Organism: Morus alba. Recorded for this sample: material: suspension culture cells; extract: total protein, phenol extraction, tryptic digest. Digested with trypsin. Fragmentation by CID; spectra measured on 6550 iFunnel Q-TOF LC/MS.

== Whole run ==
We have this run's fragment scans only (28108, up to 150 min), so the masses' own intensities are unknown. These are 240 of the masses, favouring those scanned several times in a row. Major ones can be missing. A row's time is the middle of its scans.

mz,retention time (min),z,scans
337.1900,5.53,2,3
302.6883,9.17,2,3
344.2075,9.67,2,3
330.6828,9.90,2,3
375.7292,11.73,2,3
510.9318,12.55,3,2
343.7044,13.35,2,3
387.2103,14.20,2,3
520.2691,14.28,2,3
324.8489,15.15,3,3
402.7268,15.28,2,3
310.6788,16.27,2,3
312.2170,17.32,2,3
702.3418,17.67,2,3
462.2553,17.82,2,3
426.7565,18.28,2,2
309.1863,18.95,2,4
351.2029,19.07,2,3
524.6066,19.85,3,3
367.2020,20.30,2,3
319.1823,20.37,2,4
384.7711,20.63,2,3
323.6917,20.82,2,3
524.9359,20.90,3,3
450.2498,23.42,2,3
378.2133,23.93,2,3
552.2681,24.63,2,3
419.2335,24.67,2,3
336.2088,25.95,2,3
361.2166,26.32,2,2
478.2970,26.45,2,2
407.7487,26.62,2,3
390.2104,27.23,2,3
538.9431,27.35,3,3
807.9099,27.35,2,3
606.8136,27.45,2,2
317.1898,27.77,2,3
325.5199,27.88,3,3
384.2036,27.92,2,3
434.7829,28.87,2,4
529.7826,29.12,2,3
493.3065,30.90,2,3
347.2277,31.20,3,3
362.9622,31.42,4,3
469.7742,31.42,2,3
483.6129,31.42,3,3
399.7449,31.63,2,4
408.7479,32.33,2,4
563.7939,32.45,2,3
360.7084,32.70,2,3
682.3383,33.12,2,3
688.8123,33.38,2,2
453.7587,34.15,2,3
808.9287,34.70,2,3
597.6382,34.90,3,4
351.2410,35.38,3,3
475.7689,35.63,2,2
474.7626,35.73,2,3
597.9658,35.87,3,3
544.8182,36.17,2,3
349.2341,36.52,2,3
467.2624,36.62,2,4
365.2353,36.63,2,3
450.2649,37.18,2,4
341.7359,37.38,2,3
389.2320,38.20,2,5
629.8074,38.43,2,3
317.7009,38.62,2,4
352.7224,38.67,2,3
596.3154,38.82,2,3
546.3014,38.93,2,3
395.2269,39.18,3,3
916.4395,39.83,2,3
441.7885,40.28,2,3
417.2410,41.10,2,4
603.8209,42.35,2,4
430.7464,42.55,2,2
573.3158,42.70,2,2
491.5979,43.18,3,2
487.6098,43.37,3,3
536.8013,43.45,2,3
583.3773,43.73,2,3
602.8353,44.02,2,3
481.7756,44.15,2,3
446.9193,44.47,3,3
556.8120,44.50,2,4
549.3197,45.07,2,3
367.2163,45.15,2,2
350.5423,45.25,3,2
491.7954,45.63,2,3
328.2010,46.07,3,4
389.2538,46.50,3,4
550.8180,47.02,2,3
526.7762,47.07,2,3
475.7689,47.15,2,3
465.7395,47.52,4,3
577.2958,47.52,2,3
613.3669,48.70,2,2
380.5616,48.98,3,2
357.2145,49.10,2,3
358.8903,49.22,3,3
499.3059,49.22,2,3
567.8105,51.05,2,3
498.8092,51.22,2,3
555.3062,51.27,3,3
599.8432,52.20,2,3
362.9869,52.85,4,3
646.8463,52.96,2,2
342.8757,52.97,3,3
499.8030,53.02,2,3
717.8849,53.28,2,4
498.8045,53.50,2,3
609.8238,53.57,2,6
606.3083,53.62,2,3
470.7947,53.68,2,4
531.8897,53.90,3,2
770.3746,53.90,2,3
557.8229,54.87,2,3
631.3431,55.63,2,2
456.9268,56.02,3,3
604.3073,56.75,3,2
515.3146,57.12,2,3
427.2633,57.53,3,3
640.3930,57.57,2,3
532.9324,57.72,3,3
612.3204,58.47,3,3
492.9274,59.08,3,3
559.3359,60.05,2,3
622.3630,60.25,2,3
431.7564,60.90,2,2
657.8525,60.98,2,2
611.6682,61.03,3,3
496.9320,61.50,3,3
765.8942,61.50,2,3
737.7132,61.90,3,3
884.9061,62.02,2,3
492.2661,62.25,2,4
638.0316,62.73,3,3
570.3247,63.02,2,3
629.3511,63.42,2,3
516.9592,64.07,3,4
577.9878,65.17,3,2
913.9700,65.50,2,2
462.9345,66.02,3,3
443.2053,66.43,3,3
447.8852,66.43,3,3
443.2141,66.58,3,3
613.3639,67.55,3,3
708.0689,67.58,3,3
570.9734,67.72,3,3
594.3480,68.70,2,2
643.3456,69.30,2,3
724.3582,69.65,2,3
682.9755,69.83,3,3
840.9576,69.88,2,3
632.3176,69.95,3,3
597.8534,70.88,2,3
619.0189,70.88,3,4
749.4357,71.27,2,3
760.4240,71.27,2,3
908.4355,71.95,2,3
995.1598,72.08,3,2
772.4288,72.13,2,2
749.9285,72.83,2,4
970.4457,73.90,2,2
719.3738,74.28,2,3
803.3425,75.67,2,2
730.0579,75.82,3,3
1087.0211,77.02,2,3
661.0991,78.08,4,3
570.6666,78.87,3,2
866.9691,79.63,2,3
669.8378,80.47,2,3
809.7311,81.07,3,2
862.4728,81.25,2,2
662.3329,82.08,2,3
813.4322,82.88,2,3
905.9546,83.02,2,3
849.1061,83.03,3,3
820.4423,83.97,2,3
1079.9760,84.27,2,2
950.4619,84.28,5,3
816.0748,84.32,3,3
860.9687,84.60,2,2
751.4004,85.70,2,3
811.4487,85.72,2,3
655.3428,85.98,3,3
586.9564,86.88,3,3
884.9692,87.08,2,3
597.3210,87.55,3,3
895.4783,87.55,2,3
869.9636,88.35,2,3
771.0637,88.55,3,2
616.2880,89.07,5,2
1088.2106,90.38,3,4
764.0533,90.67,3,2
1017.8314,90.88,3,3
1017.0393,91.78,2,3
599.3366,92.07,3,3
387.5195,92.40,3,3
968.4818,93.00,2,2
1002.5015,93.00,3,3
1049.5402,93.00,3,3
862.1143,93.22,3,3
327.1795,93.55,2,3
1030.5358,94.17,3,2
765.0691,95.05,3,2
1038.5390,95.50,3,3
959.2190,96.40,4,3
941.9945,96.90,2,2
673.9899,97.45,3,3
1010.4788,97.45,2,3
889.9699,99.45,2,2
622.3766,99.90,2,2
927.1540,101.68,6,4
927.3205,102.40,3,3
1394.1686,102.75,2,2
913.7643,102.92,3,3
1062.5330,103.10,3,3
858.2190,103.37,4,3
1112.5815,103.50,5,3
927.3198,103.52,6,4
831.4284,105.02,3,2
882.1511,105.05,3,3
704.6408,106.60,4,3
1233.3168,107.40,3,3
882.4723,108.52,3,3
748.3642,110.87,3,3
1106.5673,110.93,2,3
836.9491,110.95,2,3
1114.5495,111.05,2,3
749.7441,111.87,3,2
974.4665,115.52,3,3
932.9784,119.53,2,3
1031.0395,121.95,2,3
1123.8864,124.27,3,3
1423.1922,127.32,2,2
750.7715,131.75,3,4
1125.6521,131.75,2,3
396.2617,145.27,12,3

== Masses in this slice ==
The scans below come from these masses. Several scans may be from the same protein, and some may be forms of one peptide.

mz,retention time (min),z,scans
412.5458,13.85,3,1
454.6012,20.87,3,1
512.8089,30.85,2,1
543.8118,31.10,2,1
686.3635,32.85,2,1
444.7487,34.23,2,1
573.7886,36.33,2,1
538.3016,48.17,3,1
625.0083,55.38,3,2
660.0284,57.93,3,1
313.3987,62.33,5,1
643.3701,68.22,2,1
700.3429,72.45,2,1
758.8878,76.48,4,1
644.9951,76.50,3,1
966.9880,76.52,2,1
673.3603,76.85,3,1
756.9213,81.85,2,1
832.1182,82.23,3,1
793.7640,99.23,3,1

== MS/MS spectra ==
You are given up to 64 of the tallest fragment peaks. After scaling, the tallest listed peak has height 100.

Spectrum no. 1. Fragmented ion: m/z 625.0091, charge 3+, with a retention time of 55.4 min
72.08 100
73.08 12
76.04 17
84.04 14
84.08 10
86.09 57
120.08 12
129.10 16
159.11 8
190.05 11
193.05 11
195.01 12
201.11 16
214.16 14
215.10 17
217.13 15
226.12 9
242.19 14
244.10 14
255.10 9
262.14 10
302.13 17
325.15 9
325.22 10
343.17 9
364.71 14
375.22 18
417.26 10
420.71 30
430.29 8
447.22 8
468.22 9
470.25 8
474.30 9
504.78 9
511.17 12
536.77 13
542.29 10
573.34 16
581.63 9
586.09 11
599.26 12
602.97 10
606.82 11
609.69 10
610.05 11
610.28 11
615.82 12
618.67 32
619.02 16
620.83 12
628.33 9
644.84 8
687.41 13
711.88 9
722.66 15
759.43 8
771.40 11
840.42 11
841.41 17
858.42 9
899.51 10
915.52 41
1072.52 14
Marked peaks:
- y2, 262.14
- y3, 375.22
- y4, 474.30
- y6, 687.41
- y8, 915.52
- b2, 242.19
- b7, 771.40
- b8, 858.42
- b10, 1072.52
- b10++, 536.77
- y11-NH3++, 606.82
- b8-H2O, 840.42
- b8-NH3, 841.41
- b8-H2O++, 420.71
- b9-H2O++, 470.25
- prec-H2O+++, 618.67
- immonium V, 72.08
- immonium E-H2O, 84.04
- immonium L/I, 86.09
Peptide: KLTENGQSVDLNVVLDK as its M+1 isotope, probability 0.99
Protein: DUF1421 domain-containing protein (L484_020546, W9S8S3, Morus notabilis)

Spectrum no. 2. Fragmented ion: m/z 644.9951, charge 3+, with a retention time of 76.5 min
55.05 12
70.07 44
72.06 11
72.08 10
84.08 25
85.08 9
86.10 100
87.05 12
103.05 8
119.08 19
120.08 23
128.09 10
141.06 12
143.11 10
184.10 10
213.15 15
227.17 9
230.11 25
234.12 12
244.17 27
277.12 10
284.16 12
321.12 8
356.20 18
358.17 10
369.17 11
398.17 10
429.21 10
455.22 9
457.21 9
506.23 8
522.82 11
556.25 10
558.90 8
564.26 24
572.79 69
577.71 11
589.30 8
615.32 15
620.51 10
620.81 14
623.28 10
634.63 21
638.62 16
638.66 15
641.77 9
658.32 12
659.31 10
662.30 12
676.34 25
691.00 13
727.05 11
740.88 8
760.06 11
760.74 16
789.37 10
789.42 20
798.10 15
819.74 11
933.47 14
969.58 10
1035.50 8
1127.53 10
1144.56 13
Marked peaks:
- y2, 244.17
- y8, 933.47
- y10, 1144.56
- y10++, 572.79
- b2, 230.11
- b4, 506.23
- b6, 676.34
- b7, 789.42
- y10-NH3, 1127.53
- y10-NH3++, 564.26
- y11-NH3++, 620.81
- b6-H2O, 658.32
- b6-NH3, 659.31
- immonium P, 70.07
- immonium L/I, 86.10
- immonium F, 120.08
Peptide: TQFEGLLPNGNFEELPK, probability 0.90
Protein: DUF642 domain-containing protein (L484_003208, W9RT32, Morus notabilis)

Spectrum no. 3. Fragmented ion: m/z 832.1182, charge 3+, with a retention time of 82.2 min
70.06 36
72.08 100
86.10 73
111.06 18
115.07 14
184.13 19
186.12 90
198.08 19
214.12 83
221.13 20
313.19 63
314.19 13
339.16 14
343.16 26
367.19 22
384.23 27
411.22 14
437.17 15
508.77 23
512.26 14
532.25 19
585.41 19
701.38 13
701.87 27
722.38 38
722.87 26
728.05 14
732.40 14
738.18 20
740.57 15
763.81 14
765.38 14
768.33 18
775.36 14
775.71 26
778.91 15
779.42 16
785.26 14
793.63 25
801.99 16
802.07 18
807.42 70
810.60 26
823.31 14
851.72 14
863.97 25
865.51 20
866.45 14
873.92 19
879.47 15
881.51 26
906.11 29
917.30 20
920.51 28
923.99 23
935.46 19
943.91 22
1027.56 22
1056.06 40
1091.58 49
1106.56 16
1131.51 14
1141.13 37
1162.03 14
Marked peaks:
- y8, 879.47
- y9++, 508.77
- y14++, 722.38
- y15++, 778.91
- y16++, 807.42
- y17++, 863.97
- y18++, 920.51
- y20++, 1027.56
- y21++, 1056.06
- y22++, 1091.58
- y23++, 1141.13
- b2, 214.12
- b3, 313.19
- b4, 384.23
- b9, 881.51
- b4-NH3, 367.19
- a2, 186.12
- internal VAGD, 343.16
- immonium V, 72.08
- immonium L/I, 86.10
- y15++ isotope, 779.42
Peptide: NVVAGDVLIGLPSSGVHSNGFSLVR, probability 0.90
Protein: phosphoribosylformylglycinamidine cyclo-ligase (L484_004901, W9R3S0, Morus notabilis)

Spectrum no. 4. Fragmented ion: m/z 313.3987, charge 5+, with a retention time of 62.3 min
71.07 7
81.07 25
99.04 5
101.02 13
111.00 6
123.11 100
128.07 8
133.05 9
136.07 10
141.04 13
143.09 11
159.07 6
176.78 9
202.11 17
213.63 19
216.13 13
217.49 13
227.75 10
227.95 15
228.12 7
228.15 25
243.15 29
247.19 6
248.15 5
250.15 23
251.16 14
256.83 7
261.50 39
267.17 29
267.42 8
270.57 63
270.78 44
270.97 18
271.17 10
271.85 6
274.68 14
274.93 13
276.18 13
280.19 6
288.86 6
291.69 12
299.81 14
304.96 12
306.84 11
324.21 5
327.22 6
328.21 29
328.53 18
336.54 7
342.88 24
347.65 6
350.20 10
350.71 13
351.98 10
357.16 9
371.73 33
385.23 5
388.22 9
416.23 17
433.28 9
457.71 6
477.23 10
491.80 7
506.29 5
Marked peaks: -
Peptide: unknown

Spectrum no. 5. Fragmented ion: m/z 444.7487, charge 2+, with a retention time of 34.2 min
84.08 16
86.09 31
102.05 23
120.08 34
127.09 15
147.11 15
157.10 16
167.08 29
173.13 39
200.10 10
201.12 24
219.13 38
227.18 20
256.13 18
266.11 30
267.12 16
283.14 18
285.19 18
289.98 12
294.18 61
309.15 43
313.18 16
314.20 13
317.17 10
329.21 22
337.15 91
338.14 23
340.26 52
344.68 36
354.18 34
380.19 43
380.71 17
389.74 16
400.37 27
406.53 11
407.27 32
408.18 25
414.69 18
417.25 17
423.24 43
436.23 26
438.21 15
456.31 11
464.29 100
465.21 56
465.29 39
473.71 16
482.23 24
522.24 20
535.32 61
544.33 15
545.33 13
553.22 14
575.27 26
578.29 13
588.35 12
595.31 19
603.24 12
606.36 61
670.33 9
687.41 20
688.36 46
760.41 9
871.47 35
Marked peaks: -
Peptide: no peptide assigned

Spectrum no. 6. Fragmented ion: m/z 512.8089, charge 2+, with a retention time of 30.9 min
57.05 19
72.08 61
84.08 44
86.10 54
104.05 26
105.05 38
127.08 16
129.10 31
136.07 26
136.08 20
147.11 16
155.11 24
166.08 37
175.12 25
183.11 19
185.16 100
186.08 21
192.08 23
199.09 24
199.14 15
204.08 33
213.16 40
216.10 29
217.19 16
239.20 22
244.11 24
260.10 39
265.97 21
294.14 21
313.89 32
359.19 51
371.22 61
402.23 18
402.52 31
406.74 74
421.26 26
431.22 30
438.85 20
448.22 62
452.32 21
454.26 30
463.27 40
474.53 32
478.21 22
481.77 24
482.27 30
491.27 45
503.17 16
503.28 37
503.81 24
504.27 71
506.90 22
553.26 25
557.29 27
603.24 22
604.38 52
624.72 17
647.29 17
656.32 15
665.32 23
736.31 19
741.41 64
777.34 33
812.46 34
Marked peaks:
- y1, 147.11
- y6, 604.38
- y7, 741.41
- y7++, 371.22
- y8, 812.46
- y8++, 406.74
- y9++, 463.27
- b2, 213.16
- b4, 421.26
- y1-H2O, 129.10
- y9-H2O++, 454.26
- a2, 185.16
- prec-H2O++, 503.81
- immonium V, 72.08
- immonium K-NH3, 84.08
- immonium L/I, 86.10
Peptide: VLAHSGLSLK, probability 0.90
Protein: phosphoribosylformylglycinamidine cyclo-ligase (L484_004901, W9R3S0, Morus notabilis)

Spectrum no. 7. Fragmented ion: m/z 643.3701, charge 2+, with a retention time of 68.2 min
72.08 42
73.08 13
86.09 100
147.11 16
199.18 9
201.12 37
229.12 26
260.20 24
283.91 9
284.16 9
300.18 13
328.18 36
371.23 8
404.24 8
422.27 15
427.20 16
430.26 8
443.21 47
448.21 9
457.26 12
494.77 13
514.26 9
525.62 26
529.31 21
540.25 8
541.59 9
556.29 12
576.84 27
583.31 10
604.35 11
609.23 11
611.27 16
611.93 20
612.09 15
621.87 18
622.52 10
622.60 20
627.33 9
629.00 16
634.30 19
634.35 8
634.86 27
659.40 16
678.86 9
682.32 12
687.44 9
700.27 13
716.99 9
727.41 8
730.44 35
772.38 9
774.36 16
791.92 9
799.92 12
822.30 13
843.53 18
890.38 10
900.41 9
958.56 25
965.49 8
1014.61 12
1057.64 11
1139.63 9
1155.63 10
Marked peaks:
- y1, 147.11
- y2, 260.20
- y5, 659.40
- y6, 730.44
- y7, 843.53
- y7++, 422.27
- y8, 958.56
- y9, 1057.64
- y9++, 529.31
- b2, 229.12
- b4, 443.21
- b5, 556.29
- b6, 627.33
- b10, 1139.63
- y10-NH3, 1155.63
- a2, 201.12
- prec-NH3++, 634.86
- immonium V, 72.08
- immonium L/I, 86.09
Peptide: LDVDLAEK[Carbamyl]VIK, probability 0.55 / something unlisted, probability 0.45
Protein: phosphoribosylformylglycinamidine cyclo-ligase (L484_004901, W9R3S0, Morus notabilis), if the peptide is right

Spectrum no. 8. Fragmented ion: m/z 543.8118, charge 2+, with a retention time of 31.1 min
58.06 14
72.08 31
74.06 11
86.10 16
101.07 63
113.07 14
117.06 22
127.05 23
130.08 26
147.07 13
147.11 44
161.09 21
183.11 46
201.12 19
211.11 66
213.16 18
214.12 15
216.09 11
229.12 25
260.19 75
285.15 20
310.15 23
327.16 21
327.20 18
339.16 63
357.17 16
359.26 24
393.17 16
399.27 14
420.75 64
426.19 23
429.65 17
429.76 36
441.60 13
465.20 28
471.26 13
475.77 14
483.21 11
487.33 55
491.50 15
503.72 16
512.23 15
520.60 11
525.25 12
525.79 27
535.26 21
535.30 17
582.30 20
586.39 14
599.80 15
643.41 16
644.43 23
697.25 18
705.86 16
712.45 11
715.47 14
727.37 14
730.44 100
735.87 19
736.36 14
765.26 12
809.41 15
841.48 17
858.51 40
Marked peaks:
- y1, 147.11
- y2, 260.19
- y3, 359.26
- y4, 487.33
- y5, 586.39
- y6, 643.41
- y7, 730.44
- y8, 858.51
- y8++, 429.76
- b3, 357.17
- y7-H2O, 712.45
- y8-NH3, 841.48
- y8-H2O++, 420.75
- b2-H2O, 211.11
- b3-H2O, 339.16
- b6-H2O, 582.30
- b8-H2O, 809.41
- a2, 201.12
- prec-NH3++, 535.30
- immonium V, 72.08
- immonium L/I, 86.10
- immonium Q, 101.07
Peptide: EVQSGVQVLK, probability 0.99
Protein: DUF1421 domain-containing protein (L484_020546, W9S8S3, Morus notabilis)

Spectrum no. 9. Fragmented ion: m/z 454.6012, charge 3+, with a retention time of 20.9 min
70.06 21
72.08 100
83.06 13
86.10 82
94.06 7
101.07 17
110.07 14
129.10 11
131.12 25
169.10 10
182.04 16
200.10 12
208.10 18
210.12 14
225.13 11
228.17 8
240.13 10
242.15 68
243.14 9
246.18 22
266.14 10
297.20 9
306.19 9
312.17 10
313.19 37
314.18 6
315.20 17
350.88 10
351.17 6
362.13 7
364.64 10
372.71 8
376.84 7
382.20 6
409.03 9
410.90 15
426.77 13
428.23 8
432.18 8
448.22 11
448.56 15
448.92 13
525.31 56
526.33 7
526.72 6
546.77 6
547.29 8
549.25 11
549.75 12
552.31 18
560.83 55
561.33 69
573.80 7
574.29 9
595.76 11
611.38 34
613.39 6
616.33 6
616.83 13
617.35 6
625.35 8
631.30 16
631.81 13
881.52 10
Marked peaks: -
Peptide: none found

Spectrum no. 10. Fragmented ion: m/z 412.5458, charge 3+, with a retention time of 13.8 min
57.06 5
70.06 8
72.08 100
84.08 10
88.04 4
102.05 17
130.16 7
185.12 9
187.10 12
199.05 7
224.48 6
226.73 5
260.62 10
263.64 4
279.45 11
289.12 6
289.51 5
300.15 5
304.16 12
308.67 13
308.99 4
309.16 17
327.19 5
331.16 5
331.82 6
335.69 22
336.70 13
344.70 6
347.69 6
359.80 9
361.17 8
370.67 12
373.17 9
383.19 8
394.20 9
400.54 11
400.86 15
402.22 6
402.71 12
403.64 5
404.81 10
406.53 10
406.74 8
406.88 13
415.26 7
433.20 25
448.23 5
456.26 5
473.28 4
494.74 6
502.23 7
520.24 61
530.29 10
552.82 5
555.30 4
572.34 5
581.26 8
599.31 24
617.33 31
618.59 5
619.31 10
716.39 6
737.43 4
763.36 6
Marked peaks:
- y2, 304.16
- y3, 433.20
- y4, 520.24
- y4++, 260.62
- y5, 619.31
- y7, 763.36
- b6, 530.29
- b7, 617.33
- b8, 716.39
- b9++, 402.22
- y4-H2O, 502.23
- b7-H2O, 599.31
- immonium V, 72.08
- immonium K-NH3, 84.08
- immonium E, 102.05
Peptide: KGSSLGSVSEER, probability 0.99
Protein: peptidylprolyl isomerase (L484_025337, W9RQL9, Morus notabilis)

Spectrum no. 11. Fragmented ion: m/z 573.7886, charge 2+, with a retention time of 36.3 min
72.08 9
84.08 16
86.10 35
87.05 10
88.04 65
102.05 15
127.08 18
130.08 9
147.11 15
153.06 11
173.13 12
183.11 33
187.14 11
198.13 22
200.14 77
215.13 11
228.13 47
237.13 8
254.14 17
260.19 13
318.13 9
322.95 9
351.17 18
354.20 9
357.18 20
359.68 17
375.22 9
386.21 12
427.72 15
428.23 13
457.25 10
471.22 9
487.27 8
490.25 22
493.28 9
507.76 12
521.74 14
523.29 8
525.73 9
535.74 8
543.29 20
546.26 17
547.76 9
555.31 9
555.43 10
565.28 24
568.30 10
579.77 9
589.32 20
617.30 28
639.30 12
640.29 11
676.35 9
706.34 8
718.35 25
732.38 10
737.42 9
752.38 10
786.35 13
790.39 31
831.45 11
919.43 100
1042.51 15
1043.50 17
Marked peaks:
- y1, 147.11
- y2, 260.19
- y3, 375.22
- y4, 490.25
- y5, 589.32
- y6, 676.35
- y7, 790.39
- y8, 919.43
- b2, 228.13
- b3, 357.18
- b4, 471.22
- y1-NH3, 130.08
- y9-H2O++, 507.76
- b6-H2O, 639.30
- b6-NH3, 640.29
- a2, 200.14
- prec-NH3++, 565.28
- immonium V, 72.08
- immonium L/I, 86.10
- immonium D, 88.04
Peptide: NLENSVDDLK, probability 0.99
Protein: DUF1421 domain-containing protein (L484_020546, W9S8S3, Morus notabilis)

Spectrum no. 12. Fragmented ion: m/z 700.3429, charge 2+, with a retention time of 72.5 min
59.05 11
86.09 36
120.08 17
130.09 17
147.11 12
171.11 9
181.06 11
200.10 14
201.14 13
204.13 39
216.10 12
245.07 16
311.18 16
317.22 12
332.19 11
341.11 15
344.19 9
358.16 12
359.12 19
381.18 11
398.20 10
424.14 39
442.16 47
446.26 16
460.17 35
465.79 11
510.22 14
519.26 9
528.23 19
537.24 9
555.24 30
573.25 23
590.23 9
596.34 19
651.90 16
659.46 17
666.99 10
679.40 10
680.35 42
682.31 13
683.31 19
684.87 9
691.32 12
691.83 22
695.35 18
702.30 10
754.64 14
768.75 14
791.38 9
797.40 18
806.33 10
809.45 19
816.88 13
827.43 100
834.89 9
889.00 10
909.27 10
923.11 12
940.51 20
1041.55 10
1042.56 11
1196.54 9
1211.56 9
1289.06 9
Marked peaks:
- y1, 147.11
- y2, 204.13
- y3, 317.22
- y4, 446.26
- y6, 680.35
- y7, 827.43
- y8, 940.51
- y9, 1041.55
- b2, 245.07
- b3, 359.12
- b4, 460.17
- b5, 573.25
- b10, 1196.54
- y1-NH3, 130.09
- b3-H2O, 341.11
- b4-H2O, 442.16
- b5-H2O, 555.24
- b6-H2O, 702.30
- prec-H2O++, 691.32
- prec-NH3++, 691.83
- internal LG, 171.11
- internal NT, 216.10
- immonium L/I, 86.09
- immonium F, 120.08
- y9 isotope, 1042.56
Peptide: EDNTIFSFELGK, probability 0.99
Protein: peptidylprolyl isomerase (L484_025337, W9RQL9, Morus notabilis)

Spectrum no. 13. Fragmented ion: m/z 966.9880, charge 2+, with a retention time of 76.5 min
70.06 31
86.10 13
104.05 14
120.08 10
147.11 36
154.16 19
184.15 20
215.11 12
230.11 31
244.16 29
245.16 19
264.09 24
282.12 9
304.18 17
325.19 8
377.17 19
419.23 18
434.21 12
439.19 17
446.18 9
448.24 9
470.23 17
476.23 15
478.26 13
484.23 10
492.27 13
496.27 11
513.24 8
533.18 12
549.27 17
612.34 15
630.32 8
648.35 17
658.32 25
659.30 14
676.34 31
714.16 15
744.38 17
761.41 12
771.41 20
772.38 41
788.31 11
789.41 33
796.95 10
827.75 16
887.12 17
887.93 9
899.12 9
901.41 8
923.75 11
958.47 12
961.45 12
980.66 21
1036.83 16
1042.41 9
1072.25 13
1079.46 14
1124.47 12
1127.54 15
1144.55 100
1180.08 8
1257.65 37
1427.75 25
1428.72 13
The same neutral mass as scan 2, in a different charge state and at about the same time. The peaks in common include that scan's b2, b6, b7, y2 and y10.
Marked peaks:
- y1, 147.11
- y2, 244.16
- y10, 1144.55
- y11, 1257.65
- y13, 1427.75
- b2, 230.11
- b3, 377.17
- b6, 676.34
- b7, 789.41
- y6-H2O, 744.38
- y10-NH3, 1127.54
- b6-H2O, 658.32
- b6-NH3, 659.30
- b7-H2O, 771.41
- b7-NH3, 772.38
- a7, 761.41
- prec-NH3++, 958.47
- internal LPN, 325.19
- immonium P, 70.06
- immonium L/I, 86.10
Peptide: TQFEGLLPNGNFEELPK, probability 0.90
Protein: DUF642 domain-containing protein (L484_003208, W9RT32, Morus notabilis)

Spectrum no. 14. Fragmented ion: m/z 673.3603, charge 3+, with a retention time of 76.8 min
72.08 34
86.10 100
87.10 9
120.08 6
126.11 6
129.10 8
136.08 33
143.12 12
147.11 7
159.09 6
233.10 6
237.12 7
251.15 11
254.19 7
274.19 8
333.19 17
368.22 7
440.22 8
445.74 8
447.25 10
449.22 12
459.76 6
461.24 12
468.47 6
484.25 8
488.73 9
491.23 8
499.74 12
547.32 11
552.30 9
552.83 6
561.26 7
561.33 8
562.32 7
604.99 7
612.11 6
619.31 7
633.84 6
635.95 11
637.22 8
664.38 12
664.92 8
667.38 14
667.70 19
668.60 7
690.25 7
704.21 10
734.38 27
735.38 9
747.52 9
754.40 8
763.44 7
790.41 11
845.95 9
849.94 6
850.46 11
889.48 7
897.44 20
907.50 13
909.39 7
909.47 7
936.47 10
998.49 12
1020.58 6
Marked peaks:
- y1, 147.11
- y2, 333.19
- y6, 734.38
- y7, 897.44
- y7++, 449.22
- y8, 998.49
- b6, 664.38
- b7, 763.44
- b9, 907.50
- b10, 1020.58
- b11++, 561.33
- y7-H2O++, 440.22
- y8-NH3++, 491.23
- y11-H2O++, 619.31
- b9-H2O, 889.48
- b9-NH3++, 445.74
- b12-H2O++, 633.84
- prec-NH3+++, 667.70
- immonium V, 72.08
- immonium L/I, 86.10
- immonium Y, 136.08
- immonium L/I isotope, 87.10
Peptide: SVLHNIVSGLTYSNTVWK, probability 0.90
Protein: Rho GDP-dissociation inhibitor 1 (L484_005939, W9QSX4, Morus notabilis)

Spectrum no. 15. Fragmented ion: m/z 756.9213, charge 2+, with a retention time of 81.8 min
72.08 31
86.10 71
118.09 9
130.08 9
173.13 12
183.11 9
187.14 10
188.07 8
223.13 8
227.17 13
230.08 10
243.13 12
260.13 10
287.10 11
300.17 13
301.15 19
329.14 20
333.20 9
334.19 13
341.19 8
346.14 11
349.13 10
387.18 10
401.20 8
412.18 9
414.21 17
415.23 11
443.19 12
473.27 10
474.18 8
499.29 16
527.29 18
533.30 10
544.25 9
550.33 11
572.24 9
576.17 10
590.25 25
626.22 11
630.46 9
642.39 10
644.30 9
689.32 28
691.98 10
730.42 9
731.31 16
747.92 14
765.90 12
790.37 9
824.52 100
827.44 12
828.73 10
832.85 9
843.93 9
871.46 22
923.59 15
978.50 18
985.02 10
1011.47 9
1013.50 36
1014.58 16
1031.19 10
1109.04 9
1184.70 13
Marked peaks:
- y8, 824.52
- y9, 923.59
- y12, 1184.70
- y13++, 642.39
- b3, 230.08
- b4, 329.14
- b6, 443.19
- b7, 590.25
- b8, 689.32
- y1-NH3, 130.08
- b7-H2O, 572.24
- a4, 301.15
- prec-H2O++, 747.92
- immonium V, 72.08
- immonium L/I, 86.10
Peptide: GGDVGGFVPGPLLSLK, probability 0.90
Protein: Rho GDP-dissociation inhibitor 1 (L484_005939, W9QSX4, Morus notabilis)
Another precursor seems to contribute: IESAVGEFFSTIGR, 2+, precursor 756.90. Ions: b2 243.13, b4 401.20, y5 533.30, y7 827.44, y9 1013.50

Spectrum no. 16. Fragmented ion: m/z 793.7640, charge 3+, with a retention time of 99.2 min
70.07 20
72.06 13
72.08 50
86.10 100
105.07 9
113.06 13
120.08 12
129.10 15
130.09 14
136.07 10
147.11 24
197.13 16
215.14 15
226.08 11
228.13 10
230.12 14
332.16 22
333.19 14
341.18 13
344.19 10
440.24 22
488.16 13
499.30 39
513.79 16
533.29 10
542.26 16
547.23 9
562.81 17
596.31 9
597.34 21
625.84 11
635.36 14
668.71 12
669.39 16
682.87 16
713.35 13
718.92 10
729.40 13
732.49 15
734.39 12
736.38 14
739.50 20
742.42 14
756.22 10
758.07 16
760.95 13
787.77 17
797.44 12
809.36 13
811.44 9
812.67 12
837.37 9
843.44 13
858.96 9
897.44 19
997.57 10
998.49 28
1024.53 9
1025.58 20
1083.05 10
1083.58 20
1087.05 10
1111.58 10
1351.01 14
Against scan 14, the neutral mass is about 361.21 Da heavier. The peaks in common include that scan's y1, y2, y6, y7 and y8. Shifted by that mass: scan 14's b6 to 1025.58 (b9 here).
Marked peaks:
- y1, 147.11
- y2, 333.19
- y6, 734.39
- y7, 897.44
- y8, 998.49
- y9, 1111.58
- y19++, 1083.05
- b2, 215.14
- b9, 1025.58
- y1-H2O, 129.10
- y1-NH3, 130.09
- b2-H2O, 197.13
- b3-H2O, 344.19
- b11-H2O++, 597.34
- b12-H2O++, 625.84
- b13-NH3++, 682.87
- prec-H2O+++, 787.77
- immonium V, 72.08
- immonium L/I, 86.10
- immonium F, 120.08
Peptide: LTFSVLHNIVSGLTYSNTVWK, probability 0.90
Protein: Rho GDP-dissociation inhibitor 1 (L484_005939, W9QSX4, Morus notabilis)

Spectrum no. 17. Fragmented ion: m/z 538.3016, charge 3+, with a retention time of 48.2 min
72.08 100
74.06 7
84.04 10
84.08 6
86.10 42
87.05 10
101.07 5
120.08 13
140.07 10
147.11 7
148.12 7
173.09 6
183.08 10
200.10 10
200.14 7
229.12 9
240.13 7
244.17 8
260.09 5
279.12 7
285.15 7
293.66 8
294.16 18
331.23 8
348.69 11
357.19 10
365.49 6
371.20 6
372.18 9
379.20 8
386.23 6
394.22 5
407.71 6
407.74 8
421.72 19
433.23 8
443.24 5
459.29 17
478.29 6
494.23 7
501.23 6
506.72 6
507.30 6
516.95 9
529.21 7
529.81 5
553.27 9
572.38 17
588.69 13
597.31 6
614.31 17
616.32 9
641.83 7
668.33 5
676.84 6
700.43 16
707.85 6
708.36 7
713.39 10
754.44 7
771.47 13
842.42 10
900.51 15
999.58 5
Marked peaks:
- y1, 147.11
- y3, 331.23
- y4, 459.29
- y5, 572.38
- y6, 700.43
- y7, 771.47
- y8, 900.51
- y9, 999.58
- b4, 501.23
- b5, 614.31
- b6, 713.39
- b6++, 357.19
- b7, 842.42
- b7++, 421.72
- b11++, 641.83
- y2-H2O, 200.14
- y7-NH3, 754.44
- b6-NH3++, 348.69
- internal AQ, 200.10
- internal VE, 229.12
- immonium V, 72.08
- immonium E-H2O, 84.04
- immonium L/I, 86.10
- immonium Q, 101.07
Peptide: DKQEIVEAQLQLAK, probability 0.99
Protein: DUF1421 domain-containing protein (L484_020546, W9S8S3, Morus notabilis)

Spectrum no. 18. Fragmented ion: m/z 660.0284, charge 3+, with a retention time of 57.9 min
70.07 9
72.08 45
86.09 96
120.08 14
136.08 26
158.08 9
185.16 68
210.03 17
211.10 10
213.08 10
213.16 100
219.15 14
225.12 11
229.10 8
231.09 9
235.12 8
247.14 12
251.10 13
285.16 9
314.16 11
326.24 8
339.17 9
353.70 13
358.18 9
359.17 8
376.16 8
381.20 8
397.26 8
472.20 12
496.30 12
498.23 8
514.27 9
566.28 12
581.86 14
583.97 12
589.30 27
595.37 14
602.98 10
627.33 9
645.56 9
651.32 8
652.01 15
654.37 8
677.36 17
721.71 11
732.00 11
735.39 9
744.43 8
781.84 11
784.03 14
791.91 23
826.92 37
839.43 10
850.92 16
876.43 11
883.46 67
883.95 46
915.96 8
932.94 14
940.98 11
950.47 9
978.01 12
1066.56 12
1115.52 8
Marked peaks:
- y4, 496.30
- y5, 595.37
- y7, 839.43
- y9, 1066.56
- y12++, 677.36
- y15++, 826.92
- y16++, 883.46
- b2, 213.16
- b3, 326.24
- y6-H2O++, 353.70
- y8-NH3, 950.47
- a2, 185.16
- internal VQDE, 472.20
- immonium V, 72.08
- immonium L/I, 86.09
Peptide: VLIANNTSVVQDEVLAHR, probability 0.90
Protein: DNA-directed RNA polymerases I and III subunit RPAC1 (L484_023715, W9QYH6, Morus notabilis)

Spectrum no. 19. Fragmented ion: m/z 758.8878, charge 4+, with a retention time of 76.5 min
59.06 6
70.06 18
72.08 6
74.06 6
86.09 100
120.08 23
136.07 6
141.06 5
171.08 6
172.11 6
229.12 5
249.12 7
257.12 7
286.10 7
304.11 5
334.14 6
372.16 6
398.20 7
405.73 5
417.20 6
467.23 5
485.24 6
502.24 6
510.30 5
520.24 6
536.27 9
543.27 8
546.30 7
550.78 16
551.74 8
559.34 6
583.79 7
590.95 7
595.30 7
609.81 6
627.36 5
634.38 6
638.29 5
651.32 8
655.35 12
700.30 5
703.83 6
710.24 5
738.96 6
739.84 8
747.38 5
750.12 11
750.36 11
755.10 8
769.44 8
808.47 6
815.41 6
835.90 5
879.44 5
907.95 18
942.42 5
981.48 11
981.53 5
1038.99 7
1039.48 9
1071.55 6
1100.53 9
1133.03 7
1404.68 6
Marked peaks:
- y4, 546.30
- y8++, 502.24
- y9, 1100.53
- y9++, 550.78
- y15++, 879.44
- y16++, 907.95
- y17++, 981.48
- y18++, 1038.99
- y20++, 1133.03
- b3, 372.16
- b4, 485.24
- b6, 655.35
- b10, 1071.55
- b10++, 536.27
- b11++, 609.81
- b13, 1404.68
- b4-H2O, 467.23
- a6, 627.36
- internal ISTD, 417.20
- immonium P, 70.06
- immonium V, 72.08
- immonium L/I, 86.09
- immonium F, 120.08
Peptide: FHSIGIISTDFGEINTSLPVNEDQKDR, probability 0.90
Protein: Rho GDP-dissociation inhibitor 1 (L484_005939, W9QSX4, Morus notabilis)

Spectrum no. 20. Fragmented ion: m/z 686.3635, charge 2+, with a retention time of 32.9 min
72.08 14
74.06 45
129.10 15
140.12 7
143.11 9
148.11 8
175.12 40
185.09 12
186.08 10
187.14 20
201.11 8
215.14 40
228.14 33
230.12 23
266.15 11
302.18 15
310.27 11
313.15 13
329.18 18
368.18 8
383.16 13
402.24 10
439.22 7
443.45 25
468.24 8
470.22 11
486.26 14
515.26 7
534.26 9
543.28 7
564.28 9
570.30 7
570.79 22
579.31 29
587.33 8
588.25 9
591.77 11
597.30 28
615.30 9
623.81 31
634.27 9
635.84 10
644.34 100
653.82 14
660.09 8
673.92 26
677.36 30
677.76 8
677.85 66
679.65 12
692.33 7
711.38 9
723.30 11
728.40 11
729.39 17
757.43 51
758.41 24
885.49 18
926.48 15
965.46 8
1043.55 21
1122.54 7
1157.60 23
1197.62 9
Marked peaks: -
Peptide: unassigned

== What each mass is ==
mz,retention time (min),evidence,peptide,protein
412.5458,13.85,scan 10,KGSSLGSVSEER,peptidylprolyl isomerase (W9RQL9)
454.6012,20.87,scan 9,not assigned,-
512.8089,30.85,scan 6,VLAHSGLSLK,phosphoribosylformylglycinamidine cyclo-ligase (W9R3S0)
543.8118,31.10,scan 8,EVQSGVQVLK,DUF1421 domain-containing protein (W9S8S3)
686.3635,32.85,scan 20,not assigned,-
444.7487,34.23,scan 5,not assigned,-
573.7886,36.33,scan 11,NLENSVDDLK,DUF1421 domain-containing protein (W9S8S3)
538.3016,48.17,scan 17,DKQEIVEAQLQLAK,DUF1421 domain-containing protein (W9S8S3)
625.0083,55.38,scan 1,KLTENGQSVDLNVVLDK as its M+1 isotope,DUF1421 domain-containing protein (W9S8S3)
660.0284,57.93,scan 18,VLIANNTSVVQDEVLAHR,DNA-directed RNA polymerases I and III subunit RPAC1 (W9QYH6)
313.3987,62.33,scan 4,not assigned,-
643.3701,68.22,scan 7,LDVDLAEK[Carbamyl]VIK (uncertain),"phosphoribosylformylglycinamidine cyclo-ligase (W9R3S0), if the peptide is right"
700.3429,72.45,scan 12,EDNTIFSFELGK,peptidylprolyl isomerase (W9RQL9)
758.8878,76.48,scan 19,FHSIGIISTDFGEINTSLPVNEDQKDR,Rho GDP-dissociation inhibitor 1 (W9QSX4)
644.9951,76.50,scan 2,TQFEGLLPNGNFEELPK,DUF642 domain-containing protein (W9RT32)
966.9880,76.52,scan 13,TQFEGLLPNGNFEELPK,DUF642 domain-containing protein (W9RT32)
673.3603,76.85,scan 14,SVLHNIVSGLTYSNTVWK,Rho GDP-dissociation inhibitor 1 (W9QSX4)
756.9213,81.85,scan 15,GGDVGGFVPGPLLSLK,Rho GDP-dissociation inhibitor 1 (W9QSX4)
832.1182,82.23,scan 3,NVVAGDVLIGLPSSGVHSNGFSLVR,phosphoribosylformylglycinamidine cyclo-ligase (W9R3S0)
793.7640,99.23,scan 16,LTFSVLHNIVSGLTYSNTVWK,Rho GDP-dissociation inhibitor 1 (W9QSX4)

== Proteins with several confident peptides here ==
- Scans 1, 8, 11 and 17: 4 peptides of DUF1421 domain-containing protein (L484_020546, W9S8S3, Morus notabilis). These scans cover residues 169-178, 201-224 and 559-575 of its 591 residues.
- Scans 3 and 6: 2 peptides of phosphoribosylformylglycinamidine cyclo-ligase (L484_004901, W9R3S0, Morus notabilis). These scans cover residues 211-235 and 237-246 of its 426 residues. Scan 7 may belong here too.
- Scans 10 and 12: 2 peptides of peptidylprolyl isomerase (L484_025337, W9RQL9, Morus notabilis). These scans cover residues 55-66 and 124-135 of its 186 residues.
- Scans 14, 15, 16 and 19: 4 peptides of Rho GDP-dissociation inhibitor 1 (L484_005939, W9QSX4, Morus notabilis). These scans cover residues 51-66, 103-129 and 144-164 of its 278 residues.